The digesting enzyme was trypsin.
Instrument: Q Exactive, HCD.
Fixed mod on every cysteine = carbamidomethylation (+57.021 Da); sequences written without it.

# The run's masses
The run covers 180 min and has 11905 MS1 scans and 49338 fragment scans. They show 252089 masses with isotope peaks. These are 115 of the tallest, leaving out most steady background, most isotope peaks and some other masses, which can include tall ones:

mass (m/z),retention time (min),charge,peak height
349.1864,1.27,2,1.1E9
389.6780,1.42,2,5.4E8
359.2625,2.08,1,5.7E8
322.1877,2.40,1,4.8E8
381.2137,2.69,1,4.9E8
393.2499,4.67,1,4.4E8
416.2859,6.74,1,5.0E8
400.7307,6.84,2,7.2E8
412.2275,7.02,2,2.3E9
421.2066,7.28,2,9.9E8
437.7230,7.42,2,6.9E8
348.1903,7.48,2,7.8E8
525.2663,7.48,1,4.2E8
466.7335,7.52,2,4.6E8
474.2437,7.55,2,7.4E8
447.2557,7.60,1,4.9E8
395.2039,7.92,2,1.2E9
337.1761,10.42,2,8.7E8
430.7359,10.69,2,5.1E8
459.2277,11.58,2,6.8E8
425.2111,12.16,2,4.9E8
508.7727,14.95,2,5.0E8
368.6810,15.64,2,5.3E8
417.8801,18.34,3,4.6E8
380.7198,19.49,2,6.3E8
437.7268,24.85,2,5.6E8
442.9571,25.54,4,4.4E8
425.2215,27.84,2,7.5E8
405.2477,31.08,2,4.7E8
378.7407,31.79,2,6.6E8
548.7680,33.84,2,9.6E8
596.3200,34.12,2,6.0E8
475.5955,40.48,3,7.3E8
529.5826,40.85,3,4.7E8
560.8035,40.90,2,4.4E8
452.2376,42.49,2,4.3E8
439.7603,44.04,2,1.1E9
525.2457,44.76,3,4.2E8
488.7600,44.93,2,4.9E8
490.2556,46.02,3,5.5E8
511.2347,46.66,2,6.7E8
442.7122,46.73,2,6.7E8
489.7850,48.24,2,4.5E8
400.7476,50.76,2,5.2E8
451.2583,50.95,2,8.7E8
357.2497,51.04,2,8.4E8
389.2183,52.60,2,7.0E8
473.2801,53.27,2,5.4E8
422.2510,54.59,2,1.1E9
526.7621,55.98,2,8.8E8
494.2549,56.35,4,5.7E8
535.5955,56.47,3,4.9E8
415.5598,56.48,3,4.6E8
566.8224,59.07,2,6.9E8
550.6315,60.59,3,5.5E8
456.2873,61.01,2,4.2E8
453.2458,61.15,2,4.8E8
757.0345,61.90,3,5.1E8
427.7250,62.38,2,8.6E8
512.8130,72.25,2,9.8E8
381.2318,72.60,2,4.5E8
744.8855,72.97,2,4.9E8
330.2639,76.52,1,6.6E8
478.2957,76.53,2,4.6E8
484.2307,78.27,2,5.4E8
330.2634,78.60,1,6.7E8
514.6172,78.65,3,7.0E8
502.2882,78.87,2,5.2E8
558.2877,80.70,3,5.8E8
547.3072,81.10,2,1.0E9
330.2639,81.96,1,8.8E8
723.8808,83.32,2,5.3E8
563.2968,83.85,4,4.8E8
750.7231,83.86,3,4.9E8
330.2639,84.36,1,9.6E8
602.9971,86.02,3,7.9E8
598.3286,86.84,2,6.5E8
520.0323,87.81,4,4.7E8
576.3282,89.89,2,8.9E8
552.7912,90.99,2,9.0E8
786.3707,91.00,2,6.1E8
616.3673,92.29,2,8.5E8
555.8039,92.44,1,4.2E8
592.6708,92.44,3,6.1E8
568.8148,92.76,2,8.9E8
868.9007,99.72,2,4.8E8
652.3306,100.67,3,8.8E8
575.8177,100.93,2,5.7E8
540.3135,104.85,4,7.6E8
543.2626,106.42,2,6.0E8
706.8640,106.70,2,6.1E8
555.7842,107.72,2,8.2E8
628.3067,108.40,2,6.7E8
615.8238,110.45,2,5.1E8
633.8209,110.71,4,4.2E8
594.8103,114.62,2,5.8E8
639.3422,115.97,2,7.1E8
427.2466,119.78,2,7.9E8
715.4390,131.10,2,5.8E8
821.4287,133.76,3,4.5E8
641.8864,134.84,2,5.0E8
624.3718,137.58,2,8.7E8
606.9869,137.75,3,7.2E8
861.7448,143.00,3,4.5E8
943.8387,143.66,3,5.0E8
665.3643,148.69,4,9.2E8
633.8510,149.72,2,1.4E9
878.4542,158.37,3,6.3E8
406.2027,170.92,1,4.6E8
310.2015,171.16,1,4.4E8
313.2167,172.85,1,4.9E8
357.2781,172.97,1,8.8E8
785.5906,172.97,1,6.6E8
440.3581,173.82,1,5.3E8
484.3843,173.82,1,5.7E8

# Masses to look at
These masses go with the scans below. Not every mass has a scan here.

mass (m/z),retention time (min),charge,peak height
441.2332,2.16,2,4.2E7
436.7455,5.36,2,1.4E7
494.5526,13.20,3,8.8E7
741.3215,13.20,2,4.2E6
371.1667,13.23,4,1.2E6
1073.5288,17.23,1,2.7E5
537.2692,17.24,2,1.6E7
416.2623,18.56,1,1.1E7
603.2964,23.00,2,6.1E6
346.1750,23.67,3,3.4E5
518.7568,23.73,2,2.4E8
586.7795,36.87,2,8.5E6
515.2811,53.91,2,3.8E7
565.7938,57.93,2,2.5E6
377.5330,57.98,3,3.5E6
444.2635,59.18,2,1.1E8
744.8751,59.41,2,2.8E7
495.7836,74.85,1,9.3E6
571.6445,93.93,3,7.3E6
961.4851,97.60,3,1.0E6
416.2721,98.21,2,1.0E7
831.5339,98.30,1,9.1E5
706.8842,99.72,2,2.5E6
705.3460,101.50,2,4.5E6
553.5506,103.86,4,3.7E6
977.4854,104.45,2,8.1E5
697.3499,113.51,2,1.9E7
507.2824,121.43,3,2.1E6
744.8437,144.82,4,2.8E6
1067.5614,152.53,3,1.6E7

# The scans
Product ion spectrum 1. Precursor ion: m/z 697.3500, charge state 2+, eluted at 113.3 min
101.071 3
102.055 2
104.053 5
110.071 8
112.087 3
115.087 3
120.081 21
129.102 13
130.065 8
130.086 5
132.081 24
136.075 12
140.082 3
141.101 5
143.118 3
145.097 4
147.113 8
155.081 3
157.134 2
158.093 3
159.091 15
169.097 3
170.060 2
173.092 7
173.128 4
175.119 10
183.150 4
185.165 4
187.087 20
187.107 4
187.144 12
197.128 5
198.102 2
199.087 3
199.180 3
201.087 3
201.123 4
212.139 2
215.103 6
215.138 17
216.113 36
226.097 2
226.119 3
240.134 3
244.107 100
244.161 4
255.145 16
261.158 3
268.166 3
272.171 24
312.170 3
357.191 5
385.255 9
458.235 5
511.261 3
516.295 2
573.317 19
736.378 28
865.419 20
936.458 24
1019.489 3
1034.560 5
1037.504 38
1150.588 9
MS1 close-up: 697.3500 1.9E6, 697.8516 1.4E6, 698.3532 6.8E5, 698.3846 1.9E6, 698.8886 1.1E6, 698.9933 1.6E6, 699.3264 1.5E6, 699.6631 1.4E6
Rank 1: GWITAEYGMLPR - 0.99
Peak identities:
101.071 3 ?
102.055 2 immonium E
104.053 5 immonium M
110.071 8 ?
112.087 3 immonium R-NH3
115.087 3 ?
120.081 21 ?
129.102 13 ?
130.065 8 ?
130.086 5 ?
132.081 24 ?
136.075 12 immonium Y
140.082 3 ?
141.101 5 ?
143.118 3 ?
145.097 4 internal TA-CO
147.113 8 ?
155.081 3 internal TA-H2O
157.134 2 ?
158.093 3 y1-NH3
159.091 15 immonium W
169.097 3 ?
170.060 2 ?
173.092 7 internal TA
173.128 4 ?
175.119 10 y1
183.150 4 ?
185.165 4 ?
187.087 20 ?
187.107 4 ?
187.144 12 internal IT-CO
197.128 5 internal IT-H2O
198.102 2 ?
199.087 3 ?
199.180 3 ?
201.087 3 internal AE
201.123 4 ?
212.139 2 ?
215.103 6 ?
215.138 17 internal IT
216.113 36 a2
226.097 2 b2-H2O
226.119 3 ?
240.134 3 ?
244.107 100 b2
244.161 4 ?
255.145 16 y2-NH3
261.158 3 ?
268.166 3 ?
272.171 24 y2
312.170 3 ?
357.191 5 b3
385.255 9 y3
458.235 5 b4
511.261 3 b5-H2O
516.295 2 y4
573.317 19 y5
736.378 28 y6
865.419 20 y7
936.458 24 y8
1019.489 3 y9-H2O
1034.560 5 ?
1037.504 38 y9
1150.588 9 y10

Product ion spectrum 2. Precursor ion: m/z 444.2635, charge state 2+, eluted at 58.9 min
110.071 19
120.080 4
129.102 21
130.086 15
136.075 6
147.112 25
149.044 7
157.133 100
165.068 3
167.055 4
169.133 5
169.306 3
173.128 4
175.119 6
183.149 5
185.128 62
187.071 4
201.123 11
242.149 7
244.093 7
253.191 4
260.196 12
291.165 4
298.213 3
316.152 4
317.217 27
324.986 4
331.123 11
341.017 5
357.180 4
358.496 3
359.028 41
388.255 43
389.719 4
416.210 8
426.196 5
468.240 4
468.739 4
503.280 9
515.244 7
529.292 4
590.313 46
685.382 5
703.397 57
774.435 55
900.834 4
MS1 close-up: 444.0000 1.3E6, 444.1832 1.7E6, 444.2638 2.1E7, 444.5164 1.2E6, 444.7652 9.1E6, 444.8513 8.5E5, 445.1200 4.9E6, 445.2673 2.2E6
Rank 1: IALSDAGLK - 0.99
Peak identities:
110.071 19 ?
120.080 4 ?
129.102 21 y1-H2O
130.086 15 y1-NH3
136.075 6 ?
147.112 25 y1
149.044 7 ?
157.133 100 a2
165.068 3 ?
167.055 4 ?
169.133 5 ?
169.306 3 ?
173.128 4 internal LS-CO
175.119 6 ?
183.149 5 ?
185.128 62 b2
187.071 4 internal DA
201.123 11 internal LS
242.149 7 internal AGL
244.093 7 internal DAG
253.191 4 ?
260.196 12 y2
291.165 4 ?
298.213 3 b3
316.152 4 internal LSD
317.217 27 y3
324.986 4 ?
331.123 11 internal SDAG
341.017 5 ?
357.180 4 ?
358.496 3 ?
359.028 41 ?
388.255 43 y4
389.719 4 ?
416.210 8 ?
426.196 5 ?
468.240 4 ?
468.739 4 ?
503.280 9 y5
515.244 7 ?
529.292 4 ?
590.313 46 y6
685.382 5 y7-H2O
703.397 57 y7
774.435 55 y8
900.834 4 ?

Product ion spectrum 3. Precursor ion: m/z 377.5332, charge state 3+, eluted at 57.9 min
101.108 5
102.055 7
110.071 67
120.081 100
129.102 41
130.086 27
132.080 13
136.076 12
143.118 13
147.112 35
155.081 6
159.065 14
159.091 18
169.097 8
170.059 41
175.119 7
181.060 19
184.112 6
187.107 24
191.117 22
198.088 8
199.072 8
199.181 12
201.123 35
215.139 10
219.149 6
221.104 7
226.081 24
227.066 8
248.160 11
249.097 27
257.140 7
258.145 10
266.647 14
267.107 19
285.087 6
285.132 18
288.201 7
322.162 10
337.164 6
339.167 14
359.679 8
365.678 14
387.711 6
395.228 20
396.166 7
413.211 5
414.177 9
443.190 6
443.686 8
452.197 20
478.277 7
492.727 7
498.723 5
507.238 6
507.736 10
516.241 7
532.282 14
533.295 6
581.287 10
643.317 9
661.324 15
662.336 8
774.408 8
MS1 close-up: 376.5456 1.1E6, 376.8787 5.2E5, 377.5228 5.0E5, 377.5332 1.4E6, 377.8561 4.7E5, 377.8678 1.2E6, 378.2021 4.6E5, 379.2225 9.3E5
Rank 1: QDIIEHFTK - 0.98
Peak identities:
101.108 5 immonium K
102.055 7 immonium E
110.071 67 immonium H
120.081 100 immonium F
129.102 41 y1-H2O
130.086 27 y1-NH3
132.080 13 ?
136.076 12 ?
143.118 13 ?
147.112 35 y1
155.081 6 ?
159.065 14 ?
159.091 18 ?
169.097 8 ?
170.059 41 ?
175.119 7 ?
181.060 19 ?
184.112 6 ?
187.107 24 ?
191.117 22 ?
198.088 8 ?
199.072 8 ?
199.181 12 ?
201.123 35 ?
215.139 10 ?
219.149 6 ?
221.104 7 ?
226.081 24 b2-H2O
227.066 8 b2-NH3
248.160 11 y2
249.097 27 internal EH-H2O
257.140 7 internal HF-CO
258.145 10 ?
266.647 14 y4++
267.107 19 internal EH
285.087 6 ?
285.132 18 internal HF
288.201 7 ?
322.162 10 y5-H2O++
337.164 6 ?
339.167 14 b3-H2O
359.679 8 b6-H2O++
365.678 14 ?
387.711 6 y6++
395.228 20 y3
396.166 7 internal EHF-H2O
413.211 5 ?
414.177 9 internal EHF
443.190 6 ?
443.686 8 ?
452.197 20 ?
478.277 7 ?
492.727 7 ?
498.723 5 ?
507.238 6 ?
507.736 10 ?
516.241 7 ?
532.282 14 y4
533.295 6 ?
581.287 10 b5-H2O
643.317 9 y5-H2O
661.324 15 y5
662.336 8 ?
774.408 8 y6

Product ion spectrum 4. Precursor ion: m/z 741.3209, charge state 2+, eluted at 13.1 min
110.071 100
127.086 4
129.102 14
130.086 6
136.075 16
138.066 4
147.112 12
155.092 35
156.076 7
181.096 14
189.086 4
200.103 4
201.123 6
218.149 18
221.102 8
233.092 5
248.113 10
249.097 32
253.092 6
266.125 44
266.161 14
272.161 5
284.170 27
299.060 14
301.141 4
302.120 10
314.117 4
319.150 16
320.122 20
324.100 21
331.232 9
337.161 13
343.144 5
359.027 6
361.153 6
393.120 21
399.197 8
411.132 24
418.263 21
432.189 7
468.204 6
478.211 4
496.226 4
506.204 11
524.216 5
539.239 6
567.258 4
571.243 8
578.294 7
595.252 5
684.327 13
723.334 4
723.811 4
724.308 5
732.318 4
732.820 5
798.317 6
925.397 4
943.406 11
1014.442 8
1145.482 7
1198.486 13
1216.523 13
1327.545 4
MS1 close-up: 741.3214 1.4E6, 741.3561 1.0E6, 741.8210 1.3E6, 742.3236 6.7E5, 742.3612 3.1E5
Rank 1: HQAMAGSDIGDDHK - 0.99
Peak identities:
110.071 100 immonium H
127.086 4 ?
129.102 14 y1-H2O
130.086 6 y1-NH3
136.075 16 ?
138.066 4 ?
147.112 12 y1
155.092 35 ?
156.076 7 ?
181.096 14 ?
189.086 4 ?
200.103 4 internal QA
201.123 6 ?
218.149 18 ?
221.102 8 ?
233.092 5 ?
248.113 10 b2-H2O
249.097 32 b2-NH3
253.092 6 internal DH
266.125 44 b2
266.161 14 y2-H2O
272.161 5 ?
284.170 27 y2
299.060 14 ?
301.141 4 ?
302.120 10 ?
314.117 4 ?
319.150 16 b3-H2O
320.122 20 ?
324.100 21 ?
331.232 9 ?
337.161 13 b3
343.144 5 ?
359.027 6 ?
361.153 6 ?
393.120 21 ?
399.197 8 y3
411.132 24 ?
418.263 21 ?
432.189 7 ?
468.204 6 b4
478.211 4 ?
496.226 4 ?
506.204 11 ?
524.216 5 ?
539.239 6 b5
567.258 4 ?
571.243 8 y5
578.294 7 ?
595.252 5 ?
684.327 13 y6
723.334 4 ?
723.811 4 ?
724.308 5 ?
732.318 4 p-H2O++
732.820 5 p-NH3++
798.317 6 b8
925.397 4 y9-H2O
943.406 11 y9
1014.442 8 y10
1145.482 7 y11
1198.486 13 b12
1216.523 13 y12
1327.545 4 y13-NH3

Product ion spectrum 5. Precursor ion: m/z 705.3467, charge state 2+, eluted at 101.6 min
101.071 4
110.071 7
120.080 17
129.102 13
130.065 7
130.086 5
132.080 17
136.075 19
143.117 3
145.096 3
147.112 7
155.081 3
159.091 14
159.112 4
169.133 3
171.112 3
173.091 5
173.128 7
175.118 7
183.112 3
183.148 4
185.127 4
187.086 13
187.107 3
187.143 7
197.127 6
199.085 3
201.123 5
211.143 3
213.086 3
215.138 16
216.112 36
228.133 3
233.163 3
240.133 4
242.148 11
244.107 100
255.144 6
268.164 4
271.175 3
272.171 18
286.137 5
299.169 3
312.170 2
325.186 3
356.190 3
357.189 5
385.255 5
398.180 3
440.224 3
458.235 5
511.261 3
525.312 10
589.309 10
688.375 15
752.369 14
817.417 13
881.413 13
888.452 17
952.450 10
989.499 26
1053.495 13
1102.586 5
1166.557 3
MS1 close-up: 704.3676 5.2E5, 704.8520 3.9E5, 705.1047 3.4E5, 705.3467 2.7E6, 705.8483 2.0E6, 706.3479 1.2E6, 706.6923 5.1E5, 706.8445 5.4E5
Relative to scan 1, this peptide measures about 15.99 Da heavier. The peaks in common include scan 1's b2, b3, b4, y1, y2 and y3. Moved by the same mass: that scan's y5 to 589.31, y6 to 752.37, y7 to 881.41, y8 to 952.45, y9 to 1053.50.
Rank 1: GWITAEYGM[+15.9949]LPR - 0.99
Peak identities:
101.071 4 ?
110.071 7 ?
120.080 17 ?
129.102 13 ?
130.065 7 ?
130.086 5 ?
132.080 17 ?
136.075 19 immonium Y
143.117 3 ?
145.096 3 internal TA-CO
147.112 7 ?
155.081 3 internal TA-H2O
159.091 14 immonium W
159.112 4 ?
169.133 3 ?
171.112 3 ?
173.091 5 internal TA
173.128 7 ?
175.118 7 y1
183.112 3 ?
183.148 4 internal LP-CO
185.127 4 ?
187.086 13 ?
187.107 3 ?
187.143 7 internal IT-CO
197.127 6 internal IT-H2O
199.085 3 ?
201.123 5 ?
211.143 3 internal LP
213.086 3 ?
215.138 16 internal IT
216.112 36 a2
228.133 3 ?
233.163 3 ?
240.133 4 ?
242.148 11 ?
244.107 100 b2
255.144 6 y2-NH3
268.164 4 ?
271.175 3 ?
272.171 18 y2
286.137 5 ?
299.169 3 ?
312.170 2 ?
325.186 3 ?
356.190 3 ?
357.189 5 b3
385.255 5 y3
398.180 3 ?
440.224 3 b4-H2O
458.235 5 b4
511.261 3 b5-H2O
525.312 10 y5-CH4SO
589.309 10 y5
688.375 15 y6-CH4SO
752.369 14 y6
817.417 13 y7-CH4SO
881.413 13 y7
888.452 17 y8-CH4SO
952.450 10 y8
989.499 26 y9-CH4SO
1053.495 13 y9
1102.586 5 y10-CH4SO
1166.557 3 ?

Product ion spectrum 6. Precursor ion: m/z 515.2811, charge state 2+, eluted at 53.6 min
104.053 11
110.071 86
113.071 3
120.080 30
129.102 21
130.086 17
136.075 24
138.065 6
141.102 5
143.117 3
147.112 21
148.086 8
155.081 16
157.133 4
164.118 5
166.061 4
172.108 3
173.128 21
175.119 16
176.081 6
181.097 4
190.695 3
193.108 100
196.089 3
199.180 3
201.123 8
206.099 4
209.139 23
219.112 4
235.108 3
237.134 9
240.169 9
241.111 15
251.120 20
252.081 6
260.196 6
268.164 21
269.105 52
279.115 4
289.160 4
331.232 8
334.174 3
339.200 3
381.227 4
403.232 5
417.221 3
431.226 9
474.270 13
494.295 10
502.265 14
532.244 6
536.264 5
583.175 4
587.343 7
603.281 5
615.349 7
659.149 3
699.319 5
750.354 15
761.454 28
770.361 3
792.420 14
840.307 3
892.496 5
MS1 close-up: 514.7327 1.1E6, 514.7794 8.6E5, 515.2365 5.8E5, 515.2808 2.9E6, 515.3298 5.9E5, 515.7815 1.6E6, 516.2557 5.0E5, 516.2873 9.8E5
Rank 1: HMPGIYALK - 0.99
Peak identities:
104.053 11 immonium M
110.071 86 immonium H
113.071 3 ?
120.080 30 ?
129.102 21 y1-H2O
130.086 17 y1-NH3
136.075 24 immonium Y
138.065 6 ?
141.102 5 ?
143.117 3 ?
147.112 21 y1
148.086 8 ?
155.081 16 ?
157.133 4 ?
164.118 5 ?
166.061 4 ?
172.108 3 ?
173.128 21 ?
175.119 16 ?
176.081 6 ?
181.097 4 ?
190.695 3 ?
193.108 100 ?
196.089 3 ?
199.180 3 ?
201.123 8 ?
206.099 4 ?
209.139 23 ?
219.112 4 ?
235.108 3 ?
237.134 9 ?
240.169 9 ?
241.111 15 a2
251.120 20 ?
252.081 6 ?
260.196 6 y2
268.164 21 internal PGI
269.105 52 b2
279.115 4 ?
289.160 4 ?
331.232 8 y3
334.174 3 internal GIY
339.200 3 ?
381.227 4 y7++
403.232 5 ?
417.221 3 ?
431.226 9 internal PGIY
474.270 13 ?
494.295 10 y4
502.265 14 internal PGIYA
532.244 6 ?
536.264 5 b5
583.175 4 ?
587.343 7 ?
603.281 5 ?
615.349 7 internal PGIYAL
659.149 3 ?
699.319 5 b6
750.354 15 ?
761.454 28 y7
770.361 3 b7
792.420 14 ?
840.307 3 ?
892.496 5 y8

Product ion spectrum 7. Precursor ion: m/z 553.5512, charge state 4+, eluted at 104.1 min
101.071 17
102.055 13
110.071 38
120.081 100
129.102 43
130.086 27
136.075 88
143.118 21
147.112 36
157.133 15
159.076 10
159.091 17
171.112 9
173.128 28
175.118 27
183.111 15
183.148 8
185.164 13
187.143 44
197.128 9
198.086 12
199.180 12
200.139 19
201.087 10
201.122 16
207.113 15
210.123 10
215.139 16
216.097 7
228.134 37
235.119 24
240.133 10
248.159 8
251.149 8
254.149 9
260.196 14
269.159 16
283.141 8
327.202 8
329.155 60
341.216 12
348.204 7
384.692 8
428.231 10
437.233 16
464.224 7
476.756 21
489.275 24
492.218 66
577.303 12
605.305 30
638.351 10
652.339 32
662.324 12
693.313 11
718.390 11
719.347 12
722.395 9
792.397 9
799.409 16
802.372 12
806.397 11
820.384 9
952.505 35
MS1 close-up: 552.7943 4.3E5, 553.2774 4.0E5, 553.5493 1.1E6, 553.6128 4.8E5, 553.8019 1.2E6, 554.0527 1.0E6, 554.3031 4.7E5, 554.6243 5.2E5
Rank 1: RGDYLGGTVQVIPHITDEIK - 0.99
Peak identities:
101.071 17 immonium Q
102.055 13 immonium E
110.071 38 immonium H
120.081 100 ?
129.102 43 y1-H2O
130.086 27 y1-NH3
136.075 88 immonium Y
143.118 21 ?
147.112 36 y1
157.133 15 ?
159.076 10 ?
159.091 17 ?
171.112 9 ?
173.128 28 ?
175.118 27 ?
183.111 15 ?
183.148 8 ?
185.164 13 ?
187.143 44 ?
197.128 9 ?
198.086 12 internal GGT-H2O
199.180 12 ?
200.139 19 ?
201.087 10 ?
201.122 16 ?
207.113 15 ?
210.123 10 ?
215.139 16 ?
216.097 7 internal GGT
228.134 37 internal LGG
235.119 24 ?
240.133 10 ?
248.159 8 ?
251.149 8 ?
254.149 9 ?
260.196 14 y2
269.159 16 ?
283.141 8 ?
327.202 8 internal VQV
329.155 60 b3
341.216 12 internal QVI
348.204 7 internal IPH
384.692 8 ?
428.231 10 y7++
437.233 16 ?
464.224 7 a4
476.756 21 y8++
489.275 24 ?
492.218 66 b4
577.303 12 a5
605.305 30 b5
638.351 10 y11-NH3++
652.339 32 ?
662.324 12 b6
693.313 11 internal PHITDE
718.390 11 y6
719.347 12 b7
722.395 9 ?
792.397 9 a8
799.409 16 ?
802.372 12 ?
806.397 11 ?
820.384 9 b8
952.505 35 y8

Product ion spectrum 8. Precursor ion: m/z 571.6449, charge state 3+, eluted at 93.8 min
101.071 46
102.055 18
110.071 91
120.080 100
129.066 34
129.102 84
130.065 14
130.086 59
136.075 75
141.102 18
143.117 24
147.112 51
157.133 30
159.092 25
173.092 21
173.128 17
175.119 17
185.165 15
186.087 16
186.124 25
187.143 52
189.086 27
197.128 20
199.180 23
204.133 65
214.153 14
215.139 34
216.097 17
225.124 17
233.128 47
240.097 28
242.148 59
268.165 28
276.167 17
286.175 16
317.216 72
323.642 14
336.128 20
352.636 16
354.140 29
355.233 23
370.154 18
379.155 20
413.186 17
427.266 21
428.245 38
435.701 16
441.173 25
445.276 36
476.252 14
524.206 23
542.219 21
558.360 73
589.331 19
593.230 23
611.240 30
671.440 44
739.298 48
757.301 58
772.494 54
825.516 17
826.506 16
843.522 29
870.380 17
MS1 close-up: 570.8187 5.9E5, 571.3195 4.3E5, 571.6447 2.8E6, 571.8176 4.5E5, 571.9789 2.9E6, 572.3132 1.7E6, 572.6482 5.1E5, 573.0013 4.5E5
Rank 1: SEHSTSQLATLIQLGK - 0.99
Peak identities:
101.071 46 immonium Q
102.055 18 immonium E
110.071 91 immonium H
120.080 100 ?
129.066 34 ?
129.102 84 y1-H2O
130.065 14 ?
130.086 59 y1-NH3
136.075 75 ?
141.102 18 ?
143.117 24 ?
147.112 51 y1
157.133 30 ?
159.092 25 ?
173.092 21 internal AT
173.128 17 ?
175.119 17 ?
185.165 15 ?
186.087 16 ?
186.124 25 y2-H2O
187.143 52 internal TL-CO
189.086 27 a2
197.128 20 internal TL-H2O
199.180 23 ?
204.133 65 y2
214.153 14 internal QL-CO
215.139 34 internal TL
216.097 17 internal SQ
225.124 17 ?
233.128 47 ?
240.097 28 ?
242.148 59 internal QL
268.165 28 internal LAT-H2O
276.167 17 ?
286.175 16 internal LAT
317.216 72 y3
323.642 14 ?
336.128 20 b3-H2O
352.636 16 ?
354.140 29 b3
355.233 23 internal LIQ
370.154 18 b7-H2O++
379.155 20 b7++
413.186 17 ?
427.266 21 y4-H2O
428.245 38 y4-NH3
435.701 16 b8++
441.173 25 b4
445.276 36 y4
476.252 14 ?
524.206 23 b5-H2O
542.219 21 b5
558.360 73 y5
589.331 19 ?
593.230 23 ?
611.240 30 b6-H2O
671.440 44 y6
739.298 48 b7-H2O
757.301 58 b7
772.494 54 y7
825.516 17 y8-H2O
826.506 16 y8-NH3
843.522 29 y8
870.380 17 b8

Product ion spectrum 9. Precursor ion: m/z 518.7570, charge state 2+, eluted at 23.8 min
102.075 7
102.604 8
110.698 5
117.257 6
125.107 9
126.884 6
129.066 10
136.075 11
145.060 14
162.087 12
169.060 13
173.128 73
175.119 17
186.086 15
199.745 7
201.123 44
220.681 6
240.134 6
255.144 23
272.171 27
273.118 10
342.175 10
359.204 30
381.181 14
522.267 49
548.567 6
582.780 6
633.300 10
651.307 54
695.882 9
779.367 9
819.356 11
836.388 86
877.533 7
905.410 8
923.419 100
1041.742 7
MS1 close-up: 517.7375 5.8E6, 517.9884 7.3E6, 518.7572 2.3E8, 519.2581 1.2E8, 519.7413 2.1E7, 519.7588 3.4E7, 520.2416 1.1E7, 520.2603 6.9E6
Rank 1: ISGQEYSPR - 0.99
Peak identities:
102.075 7 ?
102.604 8 ?
110.698 5 ?
117.257 6 ?
125.107 9 ?
126.884 6 ?
129.066 10 ?
136.075 11 immonium Y
145.060 14 internal SG
162.087 12 ?
169.060 13 ?
173.128 73 a2
175.119 17 y1
186.086 15 internal GQ
199.745 7 ?
201.123 44 b2
220.681 6 ?
240.134 6 b3-H2O
255.144 23 y2-NH3
272.171 27 y2
273.118 10 internal SGQ
342.175 10 y3-NH3
359.204 30 y3
381.181 14 y6-H2O++
522.267 49 y4
548.567 6 ?
582.780 6 ?
633.300 10 y5-H2O
651.307 54 y5
695.882 9 ?
779.367 9 y6
819.356 11 y7-NH3
836.388 86 y7
877.533 7 ?
905.410 8 y8-H2O
923.419 100 y8
1041.742 7 ?

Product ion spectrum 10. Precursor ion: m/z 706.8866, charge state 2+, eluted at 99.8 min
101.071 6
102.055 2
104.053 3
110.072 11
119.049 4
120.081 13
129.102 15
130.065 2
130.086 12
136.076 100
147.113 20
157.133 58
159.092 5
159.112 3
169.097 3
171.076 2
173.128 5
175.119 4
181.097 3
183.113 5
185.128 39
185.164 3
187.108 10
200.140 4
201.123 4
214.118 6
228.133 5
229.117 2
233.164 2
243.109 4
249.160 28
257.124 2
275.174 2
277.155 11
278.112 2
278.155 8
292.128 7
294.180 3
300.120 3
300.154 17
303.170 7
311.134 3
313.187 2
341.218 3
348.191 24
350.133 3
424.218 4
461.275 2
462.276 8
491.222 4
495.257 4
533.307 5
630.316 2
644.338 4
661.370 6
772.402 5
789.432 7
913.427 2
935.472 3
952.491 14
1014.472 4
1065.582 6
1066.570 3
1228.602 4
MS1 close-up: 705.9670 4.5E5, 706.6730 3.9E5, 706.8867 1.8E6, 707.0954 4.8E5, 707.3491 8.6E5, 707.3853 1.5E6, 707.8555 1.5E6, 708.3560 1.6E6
Rank 1: AIYLYQQAIAMK - 0.99
Peak identities:
101.071 6 immonium Q
102.055 2 ?
104.053 3 immonium M
110.072 11 ?
119.049 4 ?
120.081 13 ?
129.102 15 y1-H2O
130.065 2 ?
130.086 12 y1-NH3
136.076 100 immonium Y
147.113 20 y1
157.133 58 a2
159.092 5 ?
159.112 3 ?
169.097 3 ?
171.076 2 ?
173.128 5 ?
175.119 4 ?
181.097 3 ?
183.113 5 ?
185.128 39 b2
185.164 3 ?
187.108 10 ?
200.140 4 ?
201.123 4 ?
214.118 6 ?
228.133 5 ?
229.117 2 ?
233.164 2 ?
243.109 4 ?
249.160 28 internal IY-CO
257.124 2 internal QQ
275.174 2 ?
277.155 11 internal IY
278.112 2 ?
278.155 8 y2
292.128 7 internal YQ
294.180 3 ?
300.120 3 ?
300.154 17 ?
303.170 7 ?
311.134 3 ?
313.187 2 internal QAI
341.218 3 ?
348.191 24 b3
350.133 3 ?
424.218 4 ?
461.275 2 b4
462.276 8 y4
491.222 4 internal YQQA
495.257 4 ?
533.307 5 y5
630.316 2 ?
644.338 4 y6-NH3
661.370 6 y6
772.402 5 y7-NH3
789.432 7 y7
913.427 2 ?
935.472 3 y8-NH3
952.491 14 y8
1014.472 4 ?
1065.582 6 y9
1066.570 3 ?
1228.602 4 ?

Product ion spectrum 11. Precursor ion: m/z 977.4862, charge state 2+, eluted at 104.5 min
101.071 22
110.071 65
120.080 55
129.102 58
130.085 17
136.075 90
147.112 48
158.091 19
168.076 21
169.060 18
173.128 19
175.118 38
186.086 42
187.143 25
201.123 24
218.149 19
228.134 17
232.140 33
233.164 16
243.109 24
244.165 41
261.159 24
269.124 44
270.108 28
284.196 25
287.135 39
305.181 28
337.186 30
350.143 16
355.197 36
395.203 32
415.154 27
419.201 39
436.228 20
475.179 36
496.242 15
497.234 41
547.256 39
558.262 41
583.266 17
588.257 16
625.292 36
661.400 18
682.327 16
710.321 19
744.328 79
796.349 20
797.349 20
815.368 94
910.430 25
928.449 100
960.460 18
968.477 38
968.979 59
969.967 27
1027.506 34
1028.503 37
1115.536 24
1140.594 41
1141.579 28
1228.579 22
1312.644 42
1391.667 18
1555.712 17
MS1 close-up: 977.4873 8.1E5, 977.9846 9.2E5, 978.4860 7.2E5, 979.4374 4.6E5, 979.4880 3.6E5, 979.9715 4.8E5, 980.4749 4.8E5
Rank 1: QGTLNQGDLVLAGEYYGR - 0.99
Peak identities:
101.071 22 a1
110.071 65 ?
120.080 55 ?
129.102 58 ?
130.085 17 ?
136.075 90 immonium Y
147.112 48 ?
158.091 19 a2
168.076 21 b2-H2O
169.060 18 b2-NH3
173.128 19 ?
175.118 38 y1
186.086 42 b2
187.143 25 ?
201.123 24 ?
218.149 19 ?
228.134 17 internal LN
232.140 33 y2
233.164 16 ?
243.109 24 internal NQ
244.165 41 ?
261.159 24 ?
269.124 44 b3-H2O
270.108 28 b3-NH3
284.196 25 internal VLA
287.135 39 b3
305.181 28 ?
337.186 30 ?
350.143 16 ?
355.197 36 ?
395.203 32 y3
415.154 27 internal NQGD
419.201 39 ?
436.228 20 ?
475.179 36 ?
496.242 15 b5-H2O
497.234 41 b5-NH3
547.256 39 ?
558.262 41 y4
583.266 17 ?
588.257 16 ?
625.292 36 b6-NH3
661.400 18 ?
682.327 16 b7-NH3
710.321 19 ?
744.328 79 y6
796.349 20 b8-H2O
797.349 20 b8-NH3
815.368 94 y7
910.430 25 b9-NH3
928.449 100 y8
960.460 18 ?
968.477 38 p-H2O++
968.979 59 p-NH3++
969.967 27 ?
1027.506 34 y9
1028.503 37 y9 isotope
1115.536 24 ?
1140.594 41 y10
1141.579 28 ?
1228.579 22 ?
1312.644 42 y12
1391.667 18 ?
1555.712 17 ?

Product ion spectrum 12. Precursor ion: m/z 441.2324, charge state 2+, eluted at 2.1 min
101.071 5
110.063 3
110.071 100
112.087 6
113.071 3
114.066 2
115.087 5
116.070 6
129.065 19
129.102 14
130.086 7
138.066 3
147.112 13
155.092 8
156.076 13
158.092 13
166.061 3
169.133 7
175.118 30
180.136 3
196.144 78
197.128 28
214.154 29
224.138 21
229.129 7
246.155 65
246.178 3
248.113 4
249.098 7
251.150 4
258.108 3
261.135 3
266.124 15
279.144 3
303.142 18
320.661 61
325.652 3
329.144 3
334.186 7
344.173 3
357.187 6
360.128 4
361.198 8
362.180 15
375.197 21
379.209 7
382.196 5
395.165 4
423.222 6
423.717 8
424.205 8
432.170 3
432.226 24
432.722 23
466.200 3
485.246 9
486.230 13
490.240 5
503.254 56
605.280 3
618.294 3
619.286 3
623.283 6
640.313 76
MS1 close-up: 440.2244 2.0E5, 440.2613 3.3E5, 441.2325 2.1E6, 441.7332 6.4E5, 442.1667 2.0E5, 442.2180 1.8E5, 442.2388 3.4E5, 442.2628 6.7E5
Rank 1: QIHQEAR - 0.99
Peak identities:
101.071 5 a1
110.063 3 ?
110.071 100 immonium H
112.087 6 immonium R-NH3
113.071 3 ?
114.066 2 ?
115.087 5 ?
116.070 6 ?
129.065 19 ?
129.102 14 ?
130.086 7 ?
138.066 3 ?
147.112 13 ?
155.092 8 ?
156.076 13 ?
158.092 13 y1-NH3
166.061 3 ?
169.133 7 ?
175.118 30 y1
180.136 3 ?
196.144 78 ?
197.128 28 ?
214.154 29 a2
224.138 21 b2-H2O
229.129 7 y2-NH3
246.155 65 y2
246.178 3 ?
248.113 4 ?
249.098 7 ?
251.150 4 internal IH
258.108 3 internal QE
261.135 3 ?
266.124 15 internal HQ
279.144 3 ?
303.142 18 ?
320.661 61 y5++
325.652 3 ?
329.144 3 internal QEA
334.186 7 ?
344.173 3 ?
357.187 6 y3-H2O
360.128 4 ?
361.198 8 b3-H2O
362.180 15 b3-NH3
375.197 21 y3
379.209 7 b3
382.196 5 ?
395.165 4 internal HQE
423.222 6 ?
423.717 8 ?
424.205 8 ?
432.170 3 ?
432.226 24 p-H2O++
432.722 23 p-NH3++
466.200 3 internal HQEA
485.246 9 y4-H2O
486.230 13 y4-NH3
490.240 5 b4-NH3
503.254 56 y4
605.280 3 ?
618.294 3 b5-H2O
619.286 3 b5-NH3
623.283 6 y5-NH3
640.313 76 y5

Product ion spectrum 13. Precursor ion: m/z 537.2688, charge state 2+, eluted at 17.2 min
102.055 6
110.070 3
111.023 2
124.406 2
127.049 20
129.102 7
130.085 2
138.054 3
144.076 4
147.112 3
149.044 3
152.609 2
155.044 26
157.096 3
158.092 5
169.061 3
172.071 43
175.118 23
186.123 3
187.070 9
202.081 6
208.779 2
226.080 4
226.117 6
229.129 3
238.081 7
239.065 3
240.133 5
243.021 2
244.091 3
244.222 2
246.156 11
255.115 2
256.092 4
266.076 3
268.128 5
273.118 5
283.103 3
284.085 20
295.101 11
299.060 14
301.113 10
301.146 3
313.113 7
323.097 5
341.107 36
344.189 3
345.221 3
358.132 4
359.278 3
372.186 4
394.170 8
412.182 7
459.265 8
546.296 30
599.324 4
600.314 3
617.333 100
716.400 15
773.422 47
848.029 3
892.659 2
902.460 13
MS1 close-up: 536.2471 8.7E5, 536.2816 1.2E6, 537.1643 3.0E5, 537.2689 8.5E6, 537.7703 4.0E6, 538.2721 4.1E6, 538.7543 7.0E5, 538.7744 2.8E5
Rank 1: GNEGVASNVAR - 0.99
Peak identities:
102.055 6 immonium E
110.070 3 ?
111.023 2 ?
124.406 2 ?
127.049 20 ?
129.102 7 internal GV-CO
130.085 2 ?
138.054 3 ?
144.076 4 a2
147.112 3 ?
149.044 3 ?
152.609 2 ?
155.044 26 b2-NH3
157.096 3 internal GV
158.092 5 y1-NH3
169.061 3 internal EG-H2O
172.071 43 b2
175.118 23 y1
186.123 3 ?
187.070 9 internal EG
202.081 6 internal SN
208.779 2 ?
226.080 4 internal NE-H2O
226.117 6 ?
229.129 3 y2-NH3
238.081 7 ?
239.065 3 ?
240.133 5 ?
243.021 2 ?
244.091 3 internal NE
244.222 2 ?
246.156 11 y2
255.115 2 ?
256.092 4 ?
266.076 3 ?
268.128 5 ?
273.118 5 a3
283.103 3 b3-H2O
284.085 20 b3-NH3
295.101 11 ?
299.060 14 ?
301.113 10 b3
301.146 3 ?
313.113 7 ?
323.097 5 ?
341.107 36 b4-NH3
344.189 3 ?
345.221 3 y3
358.132 4 b4
359.278 3 ?
372.186 4 internal VASN
394.170 8 ?
412.182 7 ?
459.265 8 y4
546.296 30 y5
599.324 4 y6-H2O
600.314 3 ?
617.333 100 y6
716.400 15 y7
773.422 47 y8
848.029 3 ?
892.659 2 ?
902.460 13 y9

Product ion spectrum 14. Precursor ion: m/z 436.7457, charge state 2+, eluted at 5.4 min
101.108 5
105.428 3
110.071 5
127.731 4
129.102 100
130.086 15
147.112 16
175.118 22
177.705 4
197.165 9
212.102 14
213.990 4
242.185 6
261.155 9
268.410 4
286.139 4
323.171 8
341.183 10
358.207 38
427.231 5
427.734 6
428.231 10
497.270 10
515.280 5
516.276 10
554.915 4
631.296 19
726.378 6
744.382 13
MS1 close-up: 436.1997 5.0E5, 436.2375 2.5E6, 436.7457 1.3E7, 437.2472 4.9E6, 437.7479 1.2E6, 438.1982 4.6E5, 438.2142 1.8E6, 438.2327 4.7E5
Rank 1: KLDGTPNK - 0.99
Peak identities:
101.108 5 a1
105.428 3 ?
110.071 5 ?
127.731 4 ?
129.102 100 y1-H2O
130.086 15 y1-NH3
147.112 16 y1
175.118 22 ?
177.705 4 ?
197.165 9 ?
212.102 14 internal PN
213.990 4 ?
242.185 6 b2
261.155 9 y2
268.410 4 ?
286.139 4 internal LDG
323.171 8 ?
341.183 10 y3-NH3
358.207 38 y3
427.231 5 ?
427.734 6 p-H2O++
428.231 10 p-NH3++
497.270 10 b5-H2O
515.280 5 b5
516.276 10 y5
554.915 4 ?
631.296 19 ?
726.378 6 b7
744.382 13 y7

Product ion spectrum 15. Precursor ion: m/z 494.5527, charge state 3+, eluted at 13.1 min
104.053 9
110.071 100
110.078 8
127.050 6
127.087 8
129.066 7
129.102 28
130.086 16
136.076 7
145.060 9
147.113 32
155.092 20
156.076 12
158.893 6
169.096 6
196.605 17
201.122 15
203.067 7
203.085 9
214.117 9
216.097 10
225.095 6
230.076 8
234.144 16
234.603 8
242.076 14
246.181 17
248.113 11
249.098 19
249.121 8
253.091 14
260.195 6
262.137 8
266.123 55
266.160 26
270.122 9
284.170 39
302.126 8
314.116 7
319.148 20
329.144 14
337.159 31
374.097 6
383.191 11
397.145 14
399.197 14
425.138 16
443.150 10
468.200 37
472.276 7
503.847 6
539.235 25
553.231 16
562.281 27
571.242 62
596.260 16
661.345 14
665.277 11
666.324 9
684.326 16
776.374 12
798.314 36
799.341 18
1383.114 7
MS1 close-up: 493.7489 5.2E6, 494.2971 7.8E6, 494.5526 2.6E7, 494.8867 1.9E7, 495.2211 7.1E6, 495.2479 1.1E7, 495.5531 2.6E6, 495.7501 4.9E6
The same neutral mass as scan 4, at another charge and at about the same time. Recurring here: scan 4's b4, b5, b8, y1, y2, y3, y5 and y6.
Rank 1: HQAMAGSDIGDDHK - 0.99
Peak identities:
104.053 9 immonium M
110.071 100 immonium H
110.078 8 ?
127.050 6 internal GS-H2O
127.087 8 ?
129.066 7 internal AG
129.102 28 y1-H2O
130.086 16 y1-NH3
136.076 7 ?
145.060 9 internal GS
147.113 32 y1
155.092 20 ?
156.076 12 ?
158.893 6 ?
169.096 6 ?
196.605 17 ?
201.122 15 ?
203.067 7 internal SD
203.085 9 internal AM
214.117 9 ?
216.097 10 internal AGS
225.095 6 internal DH-CO
230.076 8 ?
234.144 16 ?
234.603 8 b4++
242.076 14 ?
246.181 17 ?
248.113 11 b2-H2O
249.098 19 b2-NH3
249.121 8 ?
253.091 14 internal DH
260.195 6 ?
262.137 8 ?
266.123 55 b2
266.160 26 y2-H2O
270.122 9 b5++
284.170 39 y2
302.126 8 ?
314.116 7 ?
319.148 20 b3-H2O
329.144 14 ?
337.159 31 b3
374.097 6 ?
383.191 11 ?
397.145 14 ?
399.197 14 y3
425.138 16 internal GDDH
443.150 10 ?
468.200 37 b4
472.276 7 ?
503.847 6 ?
539.235 25 b5
553.231 16 y5-H2O
562.281 27 ?
571.242 62 y5
596.260 16 b6
661.345 14 ?
665.277 11 b7-H2O
666.324 9 y6-H2O
684.326 16 y6
776.374 12 ?
798.314 36 b8
799.341 18 ?
1383.114 7 ?
Probable co-eluting peptide: VNDVGSGDVK (2+), giving b2 214.12, y2 246.18, b3 329.14, y6 562.28, y7 661.35, y8 776.37

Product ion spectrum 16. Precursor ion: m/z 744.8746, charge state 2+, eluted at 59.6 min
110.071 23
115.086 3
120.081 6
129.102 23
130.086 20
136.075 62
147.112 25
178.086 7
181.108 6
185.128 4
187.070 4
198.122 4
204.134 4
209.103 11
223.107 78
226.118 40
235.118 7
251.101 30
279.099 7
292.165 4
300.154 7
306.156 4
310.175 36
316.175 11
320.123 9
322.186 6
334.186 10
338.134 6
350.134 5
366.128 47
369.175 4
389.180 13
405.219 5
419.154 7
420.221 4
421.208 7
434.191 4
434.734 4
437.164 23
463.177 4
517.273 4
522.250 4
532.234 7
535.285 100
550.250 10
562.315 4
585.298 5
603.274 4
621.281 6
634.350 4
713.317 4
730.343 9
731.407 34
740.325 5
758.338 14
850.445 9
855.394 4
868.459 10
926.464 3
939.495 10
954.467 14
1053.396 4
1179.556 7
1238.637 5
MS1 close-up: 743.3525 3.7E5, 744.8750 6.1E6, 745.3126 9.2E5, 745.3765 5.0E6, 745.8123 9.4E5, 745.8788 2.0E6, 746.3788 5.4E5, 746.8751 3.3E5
Rank 1: no peptide assigned

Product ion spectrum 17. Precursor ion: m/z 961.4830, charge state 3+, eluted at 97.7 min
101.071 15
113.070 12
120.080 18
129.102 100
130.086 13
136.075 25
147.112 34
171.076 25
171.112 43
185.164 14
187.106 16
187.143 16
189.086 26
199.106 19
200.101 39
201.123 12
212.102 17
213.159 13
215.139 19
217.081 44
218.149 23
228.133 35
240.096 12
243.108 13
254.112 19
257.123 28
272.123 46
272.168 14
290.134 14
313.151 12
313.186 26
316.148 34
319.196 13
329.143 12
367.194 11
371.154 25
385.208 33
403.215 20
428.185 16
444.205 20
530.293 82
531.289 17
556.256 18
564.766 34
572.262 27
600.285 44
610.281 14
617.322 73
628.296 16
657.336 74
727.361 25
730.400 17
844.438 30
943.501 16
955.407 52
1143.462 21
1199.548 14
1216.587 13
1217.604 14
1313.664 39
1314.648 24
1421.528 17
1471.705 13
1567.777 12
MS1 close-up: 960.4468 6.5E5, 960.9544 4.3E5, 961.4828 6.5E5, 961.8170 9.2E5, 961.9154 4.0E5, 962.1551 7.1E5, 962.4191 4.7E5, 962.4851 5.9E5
Rank 1: TDVQQSLNNQAVIGTPTGDVNLSPNTAK - 0.90
Peak identities:
101.071 15 immonium Q
113.070 12 ?
120.080 18 ?
129.102 100 y1-H2O
130.086 13 y1-NH3
136.075 25 ?
147.112 34 y1
171.076 25 ?
171.112 43 ?
185.164 14 ?
187.106 16 ?
187.143 16 ?
189.086 26 a2
199.106 19 ?
200.101 39 ?
201.123 12 y2-NH3
212.102 17 ?
213.159 13 ?
215.139 19 ?
217.081 44 b2
218.149 23 y2
228.133 35 ?
240.096 12 ?
243.108 13 ?
254.112 19 ?
257.123 28 ?
272.123 46 internal GDV
272.168 14 ?
290.134 14 ?
313.151 12 internal PNT
313.186 26 ?
316.148 34 b3
319.196 13 y3
329.143 12 internal DVN
367.194 11 ?
371.154 25 internal PTGD
385.208 33 ?
403.215 20 ?
428.185 16 internal NNQA
444.205 20 b4
530.293 82 y5
531.289 17 ?
556.256 18 ?
564.766 34 ?
572.262 27 b5
600.285 44 ?
610.281 14 ?
617.322 73 y6
628.296 16 ?
657.336 74 y13++
727.361 25 y15-H2O++
730.400 17 y7
844.438 30 y8
943.501 16 ?
955.407 52 ?
1143.462 21 ?
1199.548 14 b11
1216.587 13 ?
1217.604 14 ?
1313.664 39 y13
1314.648 24 ?
1421.528 17 ?
1471.705 13 ?
1567.777 12 y16-NH3

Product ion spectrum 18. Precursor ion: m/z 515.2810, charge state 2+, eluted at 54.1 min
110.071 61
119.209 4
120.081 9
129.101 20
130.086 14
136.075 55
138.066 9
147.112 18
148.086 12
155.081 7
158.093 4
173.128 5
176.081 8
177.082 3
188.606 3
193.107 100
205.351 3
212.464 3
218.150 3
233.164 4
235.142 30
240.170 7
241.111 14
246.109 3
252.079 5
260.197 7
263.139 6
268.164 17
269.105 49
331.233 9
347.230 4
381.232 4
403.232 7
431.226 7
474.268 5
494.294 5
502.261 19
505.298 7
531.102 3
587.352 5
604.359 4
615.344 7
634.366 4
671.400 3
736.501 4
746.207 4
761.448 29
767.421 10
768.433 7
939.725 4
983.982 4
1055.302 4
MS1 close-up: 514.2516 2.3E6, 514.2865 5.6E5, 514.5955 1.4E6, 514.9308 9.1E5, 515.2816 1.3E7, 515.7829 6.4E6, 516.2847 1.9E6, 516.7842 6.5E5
The same precursor as scan 6. Shared peaks include that scan's b2, y1, y2, y3, y4, y7 and y7++.
Rank 1: HMPGIYALK - 0.99
Peak identities:
110.071 61 immonium H
119.209 4 ?
120.081 9 ?
129.101 20 y1-H2O
130.086 14 y1-NH3
136.075 55 immonium Y
138.066 9 ?
147.112 18 y1
148.086 12 ?
155.081 7 internal PG
158.093 4 ?
173.128 5 ?
176.081 8 ?
177.082 3 ?
188.606 3 ?
193.107 100 ?
205.351 3 ?
212.464 3 ?
218.150 3 ?
233.164 4 ?
235.142 30 ?
240.170 7 ?
241.111 14 a2
246.109 3 ?
252.079 5 ?
260.197 7 y2
263.139 6 ?
268.164 17 internal PGI
269.105 49 b2
331.233 9 y3
347.230 4 ?
381.232 4 y7++
403.232 7 ?
431.226 7 internal PGIY
474.268 5 ?
494.294 5 y4
502.261 19 internal PGIYA
505.298 7 ?
531.102 3 ?
587.352 5 ?
604.359 4 ?
615.344 7 internal PGIYAL
634.366 4 ?
671.400 3 ?
736.501 4 ?
746.207 4 ?
761.448 29 y7
767.421 10 ?
768.433 7 ?
939.725 4 ?
983.982 4 ?
1055.302 4 ?

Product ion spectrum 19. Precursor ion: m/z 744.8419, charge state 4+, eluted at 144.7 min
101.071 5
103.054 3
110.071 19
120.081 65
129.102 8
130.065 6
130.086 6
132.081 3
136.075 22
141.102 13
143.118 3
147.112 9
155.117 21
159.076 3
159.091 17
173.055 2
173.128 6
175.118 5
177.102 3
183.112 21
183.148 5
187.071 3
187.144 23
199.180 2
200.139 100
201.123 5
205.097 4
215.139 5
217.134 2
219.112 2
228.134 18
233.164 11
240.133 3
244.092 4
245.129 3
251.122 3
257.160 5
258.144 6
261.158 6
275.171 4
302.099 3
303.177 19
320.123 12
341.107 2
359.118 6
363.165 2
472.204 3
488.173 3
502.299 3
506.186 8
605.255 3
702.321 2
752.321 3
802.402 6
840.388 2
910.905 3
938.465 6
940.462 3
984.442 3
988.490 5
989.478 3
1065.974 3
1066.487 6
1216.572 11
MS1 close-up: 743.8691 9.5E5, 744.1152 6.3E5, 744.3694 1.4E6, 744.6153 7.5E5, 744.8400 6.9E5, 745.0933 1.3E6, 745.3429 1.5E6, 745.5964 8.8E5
Rank 1: NIFGDADIYFGSHHWPMWGQDNIQK - 0.90
Peak identities:
101.071 5 immonium Q
103.054 3 ?
110.071 19 immonium H
120.081 65 immonium F
129.102 8 y1-H2O
130.065 6 ?
130.086 6 y1-NH3
132.081 3 ?
136.075 22 immonium Y
141.102 13 ?
143.118 3 ?
147.112 9 y1
155.117 21 ?
159.076 3 internal DA-CO
159.091 17 immonium W
173.055 2 internal GD
173.128 6 ?
175.118 5 ?
177.102 3 internal FG-CO
183.112 21 ?
183.148 5 ?
187.071 3 internal DA
187.144 23 ?
199.180 2 ?
200.139 100 a2
201.123 5 ?
205.097 4 internal FG
215.139 5 ?
217.134 2 ?
219.112 2 ?
228.134 18 b2
233.164 11 internal IF-CO
240.133 3 ?
244.092 4 internal QD
245.129 3 ?
251.122 3 ?
257.160 5 y2-H2O
258.144 6 y2-NH3
261.158 6 internal IF
275.171 4 y2
302.099 3 internal DAD
303.177 19 ?
320.123 12 internal FGD
341.107 2 ?
359.118 6 internal GDAD
363.165 2 ?
472.204 3 ?
488.173 3 ?
502.299 3 y4
506.186 8 ?
605.255 3 ?
702.321 2 ?
752.321 3 ?
802.402 6 y7
840.388 2 ?
910.905 3 y15++
938.465 6 ?
940.462 3 ?
984.442 3 y16++
988.490 5 y8
989.478 3 ?
1065.974 3 y17++
1066.487 6 ?
1216.572 11 y10

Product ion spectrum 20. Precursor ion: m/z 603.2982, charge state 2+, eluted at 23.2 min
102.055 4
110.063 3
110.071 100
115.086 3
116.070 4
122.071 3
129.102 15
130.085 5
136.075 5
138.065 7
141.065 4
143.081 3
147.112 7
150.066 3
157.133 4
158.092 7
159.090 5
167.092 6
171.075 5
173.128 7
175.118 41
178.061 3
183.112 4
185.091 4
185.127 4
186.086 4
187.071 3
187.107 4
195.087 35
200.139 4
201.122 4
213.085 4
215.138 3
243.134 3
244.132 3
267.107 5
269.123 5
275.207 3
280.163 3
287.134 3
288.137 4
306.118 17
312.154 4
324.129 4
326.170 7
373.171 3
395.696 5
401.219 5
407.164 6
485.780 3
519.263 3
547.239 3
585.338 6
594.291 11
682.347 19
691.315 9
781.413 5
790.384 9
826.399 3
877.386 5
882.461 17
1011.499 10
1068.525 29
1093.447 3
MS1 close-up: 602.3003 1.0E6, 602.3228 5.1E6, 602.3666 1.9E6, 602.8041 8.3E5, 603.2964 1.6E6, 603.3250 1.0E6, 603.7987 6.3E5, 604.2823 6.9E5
Rank 1: HGETVGYTSVR - 0.99
Peak identities:
102.055 4 immonium E
110.063 3 ?
110.071 100 immonium H
115.086 3 ?
116.070 4 ?
122.071 3 ?
129.102 15 ?
130.085 5 ?
136.075 5 immonium Y
138.065 7 ?
141.065 4 ?
143.081 3 ?
147.112 7 ?
150.066 3 ?
157.133 4 ?
158.092 7 y1-NH3
159.090 5 ?
167.092 6 a2
171.075 5 ?
173.128 7 internal TV-CO
175.118 41 y1
178.061 3 ?
183.112 4 internal TV-H2O
185.091 4 ?
185.127 4 ?
186.086 4 ?
187.071 3 internal GE
187.107 4 internal SV
195.087 35 b2
200.139 4 ?
201.122 4 internal TV
213.085 4 ?
215.138 3 ?
243.134 3 ?
244.132 3 ?
267.107 5 ?
269.123 5 ?
275.207 3 ?
280.163 3 ?
287.134 3 ?
288.137 4 ?
306.118 17 b3-H2O
312.154 4 ?
324.129 4 b3
326.170 7 ?
373.171 3 ?
395.696 5 ?
401.219 5 ?
407.164 6 b4-H2O
485.780 3 ?
519.263 3 ?
547.239 3 ?
585.338 6 ?
594.291 11 p-H2O++
682.347 19 y6
691.315 9 ?
781.413 5 y7
790.384 9 ?
826.399 3 ?
877.386 5 ?
882.461 17 y8
1011.499 10 y9
1068.525 29 y10
1093.447 3 ?

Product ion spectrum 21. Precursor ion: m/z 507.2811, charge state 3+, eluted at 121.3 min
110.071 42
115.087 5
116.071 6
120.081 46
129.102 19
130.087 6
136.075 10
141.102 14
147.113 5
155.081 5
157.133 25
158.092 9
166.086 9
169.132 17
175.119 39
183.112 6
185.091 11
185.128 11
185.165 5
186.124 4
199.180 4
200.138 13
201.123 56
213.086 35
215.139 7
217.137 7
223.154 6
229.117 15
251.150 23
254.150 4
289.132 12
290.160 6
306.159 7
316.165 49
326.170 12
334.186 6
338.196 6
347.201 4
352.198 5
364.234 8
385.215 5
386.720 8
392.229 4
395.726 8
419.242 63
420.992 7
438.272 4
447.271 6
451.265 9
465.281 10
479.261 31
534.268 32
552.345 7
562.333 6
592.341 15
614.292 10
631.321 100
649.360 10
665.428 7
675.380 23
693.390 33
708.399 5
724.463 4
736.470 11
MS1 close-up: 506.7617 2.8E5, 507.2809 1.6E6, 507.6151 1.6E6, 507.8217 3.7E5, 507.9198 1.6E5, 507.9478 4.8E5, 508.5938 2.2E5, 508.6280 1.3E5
Rank 1: DILHITPVPDIMR - 0.99
Peak identities:
110.071 42 immonium H
115.087 5 ?
116.071 6 ?
120.081 46 ?
129.102 19 ?
130.087 6 ?
136.075 10 ?
141.102 14 ?
147.113 5 ?
155.081 5 ?
157.133 25 ?
158.092 9 y1-NH3
166.086 9 ?
169.132 17 ?
175.119 39 y1
183.112 6 ?
185.091 11 internal PD-CO
185.128 11 ?
185.165 5 ?
186.124 4 ?
199.180 4 ?
200.138 13 ?
201.123 56 a2
213.086 35 internal PD
215.139 7 internal IT
217.137 7 ?
223.154 6 internal LH-CO
229.117 15 b2
251.150 23 internal LH
254.150 4 ?
289.132 12 y2-NH3
290.160 6 ?
306.159 7 y2
316.165 49 y5++
326.170 12 internal PDI
334.186 6 internal HIT-H2O
338.196 6 b6-H2O++
347.201 4 b6++
352.198 5 internal HIT
364.234 8 internal ILH
385.215 5 ?
386.720 8 b7-H2O++
392.229 4 ?
395.726 8 b7++
419.242 63 y3
420.992 7 ?
438.272 4 ?
447.271 6 ?
451.265 9 a4
465.281 10 internal LHIT
479.261 31 b4
534.268 32 y4
552.345 7 ?
562.333 6 ?
592.341 15 b5
614.292 10 y5-NH3
631.321 100 y5
649.360 10 ?
665.428 7 ?
675.380 23 b6-H2O
693.390 33 b6
708.399 5 ?
724.463 4 ?
736.470 11 ?

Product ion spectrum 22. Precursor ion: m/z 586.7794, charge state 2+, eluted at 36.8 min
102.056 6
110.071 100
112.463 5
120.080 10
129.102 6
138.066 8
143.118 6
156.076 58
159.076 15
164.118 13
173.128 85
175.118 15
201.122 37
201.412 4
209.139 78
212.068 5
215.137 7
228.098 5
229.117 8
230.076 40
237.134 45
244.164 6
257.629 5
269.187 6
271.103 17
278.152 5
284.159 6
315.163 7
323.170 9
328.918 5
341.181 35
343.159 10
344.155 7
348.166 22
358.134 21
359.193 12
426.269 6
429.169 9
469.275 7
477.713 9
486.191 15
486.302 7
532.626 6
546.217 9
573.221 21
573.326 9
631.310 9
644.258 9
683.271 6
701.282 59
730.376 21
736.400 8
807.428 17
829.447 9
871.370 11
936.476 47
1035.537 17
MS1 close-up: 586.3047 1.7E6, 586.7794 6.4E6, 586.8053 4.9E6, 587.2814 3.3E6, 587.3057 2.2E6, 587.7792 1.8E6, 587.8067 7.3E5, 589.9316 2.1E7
Rank 1: SLTGIGASGASDH - 0.99
Peak identities:
102.056 6 ?
110.071 100 immonium H
112.463 5 ?
120.080 10 ?
129.102 6 ?
138.066 8 y1-H2O
143.118 6 ?
156.076 58 y1
159.076 15 internal TG
164.118 13 ?
173.128 85 a2
175.118 15 ?
201.122 37 b2
201.412 4 ?
209.139 78 ?
212.068 5 ?
215.137 7 internal LT
228.098 5 ?
229.117 8 ?
230.076 40 ?
237.134 45 ?
244.164 6 ?
257.629 5 ?
269.187 6 ?
271.103 17 y2
278.152 5 ?
284.159 6 b3-H2O
315.163 7 ?
323.170 9 ?
328.918 5 ?
341.181 35 b4-H2O
343.159 10 ?
344.155 7 ?
348.166 22 ?
358.134 21 y3
359.193 12 b4
426.269 6 ?
429.169 9 y4
469.275 7 ?
477.713 9 y11-H2O++
486.191 15 y5
486.302 7 ?
532.626 6 ?
546.217 9 ?
573.221 21 y6
573.326 9 ?
631.310 9 ?
644.258 9 y7
683.271 6 y8-H2O
701.282 59 y8
730.376 21 ?
736.400 8 ?
807.428 17 ?
829.447 9 ?
871.370 11 ?
936.476 47 ?
1035.537 17 ?

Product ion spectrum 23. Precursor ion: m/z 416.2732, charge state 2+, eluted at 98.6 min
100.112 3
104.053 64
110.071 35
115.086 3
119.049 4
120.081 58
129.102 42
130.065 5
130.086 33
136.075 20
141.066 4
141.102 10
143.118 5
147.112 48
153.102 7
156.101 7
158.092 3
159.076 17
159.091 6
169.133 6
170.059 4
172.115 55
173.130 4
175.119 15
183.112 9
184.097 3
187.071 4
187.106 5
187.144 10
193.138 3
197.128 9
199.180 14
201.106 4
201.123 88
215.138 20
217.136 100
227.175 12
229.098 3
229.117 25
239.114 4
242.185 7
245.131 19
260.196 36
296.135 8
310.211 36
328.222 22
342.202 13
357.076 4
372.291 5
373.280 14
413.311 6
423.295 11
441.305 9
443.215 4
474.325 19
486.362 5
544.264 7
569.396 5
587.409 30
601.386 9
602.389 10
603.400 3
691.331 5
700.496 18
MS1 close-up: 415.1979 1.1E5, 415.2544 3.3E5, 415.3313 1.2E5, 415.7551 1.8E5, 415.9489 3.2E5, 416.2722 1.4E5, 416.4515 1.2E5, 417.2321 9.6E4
Rank 1: MLLTLLK - 0.85; or MILTLLK - 0.10
Leucine and isoleucine cannot be told apart here.
Peak identities for the first candidate:
100.112 3 ?
104.053 64 immonium M
110.071 35 ?
115.086 3 ?
119.049 4 ?
120.081 58 ?
129.102 42 y1-H2O
130.065 5 ?
130.086 33 y1-NH3
136.075 20 ?
141.066 4 ?
141.102 10 ?
143.118 5 ?
147.112 48 y1
153.102 7 ?
156.101 7 ?
158.092 3 ?
159.076 17 ?
159.091 6 ?
169.133 6 ?
170.059 4 ?
172.115 55 ?
173.130 4 ?
175.119 15 ?
183.112 9 ?
184.097 3 ?
187.071 4 ?
187.106 5 ?
187.144 10 ?
193.138 3 ?
197.128 9 ?
199.180 14 ?
201.106 4 ?
201.123 88 ?
215.138 20 ?
217.136 100 a2
227.175 12 ?
229.098 3 ?
229.117 25 ?
239.114 4 ?
242.185 7 y2-H2O
245.131 19 b2
260.196 36 y2
296.135 8 ?
310.211 36 internal LLT-H2O
328.222 22 internal LLT
342.202 13 ?
357.076 4 ?
372.291 5 ?
373.280 14 y3
413.311 6 ?
423.295 11 ?
441.305 9 internal LLTL
443.215 4 ?
474.325 19 y4
486.362 5 ?
544.264 7 ?
569.396 5 y5-H2O
587.409 30 y5
601.386 9 ?
602.389 10 ?
603.400 3 ?
691.331 5 ?
700.496 18 y6

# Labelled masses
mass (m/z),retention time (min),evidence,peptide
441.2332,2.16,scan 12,QIHQEAR
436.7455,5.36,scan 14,KLDGTPNK
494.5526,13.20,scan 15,HQAMAGSDIGDDHK
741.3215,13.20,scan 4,HQAMAGSDIGDDHK
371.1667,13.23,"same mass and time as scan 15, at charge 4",HQAMAGSDIGDDHK
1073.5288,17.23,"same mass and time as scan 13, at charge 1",GNEGVASNVAR
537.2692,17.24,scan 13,GNEGVASNVAR
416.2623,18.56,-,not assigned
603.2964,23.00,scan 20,HGETVGYTSVR
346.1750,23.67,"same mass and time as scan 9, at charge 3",ISGQEYSPR
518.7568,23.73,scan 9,ISGQEYSPR
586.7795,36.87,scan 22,SLTGIGASGASDH
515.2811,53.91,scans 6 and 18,HMPGIYALK
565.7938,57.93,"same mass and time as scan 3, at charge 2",QDIIEHFTK
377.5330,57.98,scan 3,QDIIEHFTK
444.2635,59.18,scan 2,IALSDAGLK
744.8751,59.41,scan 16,not assigned
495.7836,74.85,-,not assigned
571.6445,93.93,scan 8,SEHSTSQLATLIQLGK
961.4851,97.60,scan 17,TDVQQSLNNQAVIGTPTGDVNLSPNTAK
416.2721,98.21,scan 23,MLLTLLK
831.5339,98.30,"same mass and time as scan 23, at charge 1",MLLTLLK
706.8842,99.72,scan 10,AIYLYQQAIAMK
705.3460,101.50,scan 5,GWITAEYGM[+15.9949]LPR
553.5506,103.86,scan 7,RGDYLGGTVQVIPHITDEIK
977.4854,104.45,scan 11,QGTLNQGDLVLAGEYYGR
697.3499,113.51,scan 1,GWITAEYGMLPR
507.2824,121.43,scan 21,DILHITPVPDIMR
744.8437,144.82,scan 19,NIFGDADIYFGSHHWPMWGQDNIQK
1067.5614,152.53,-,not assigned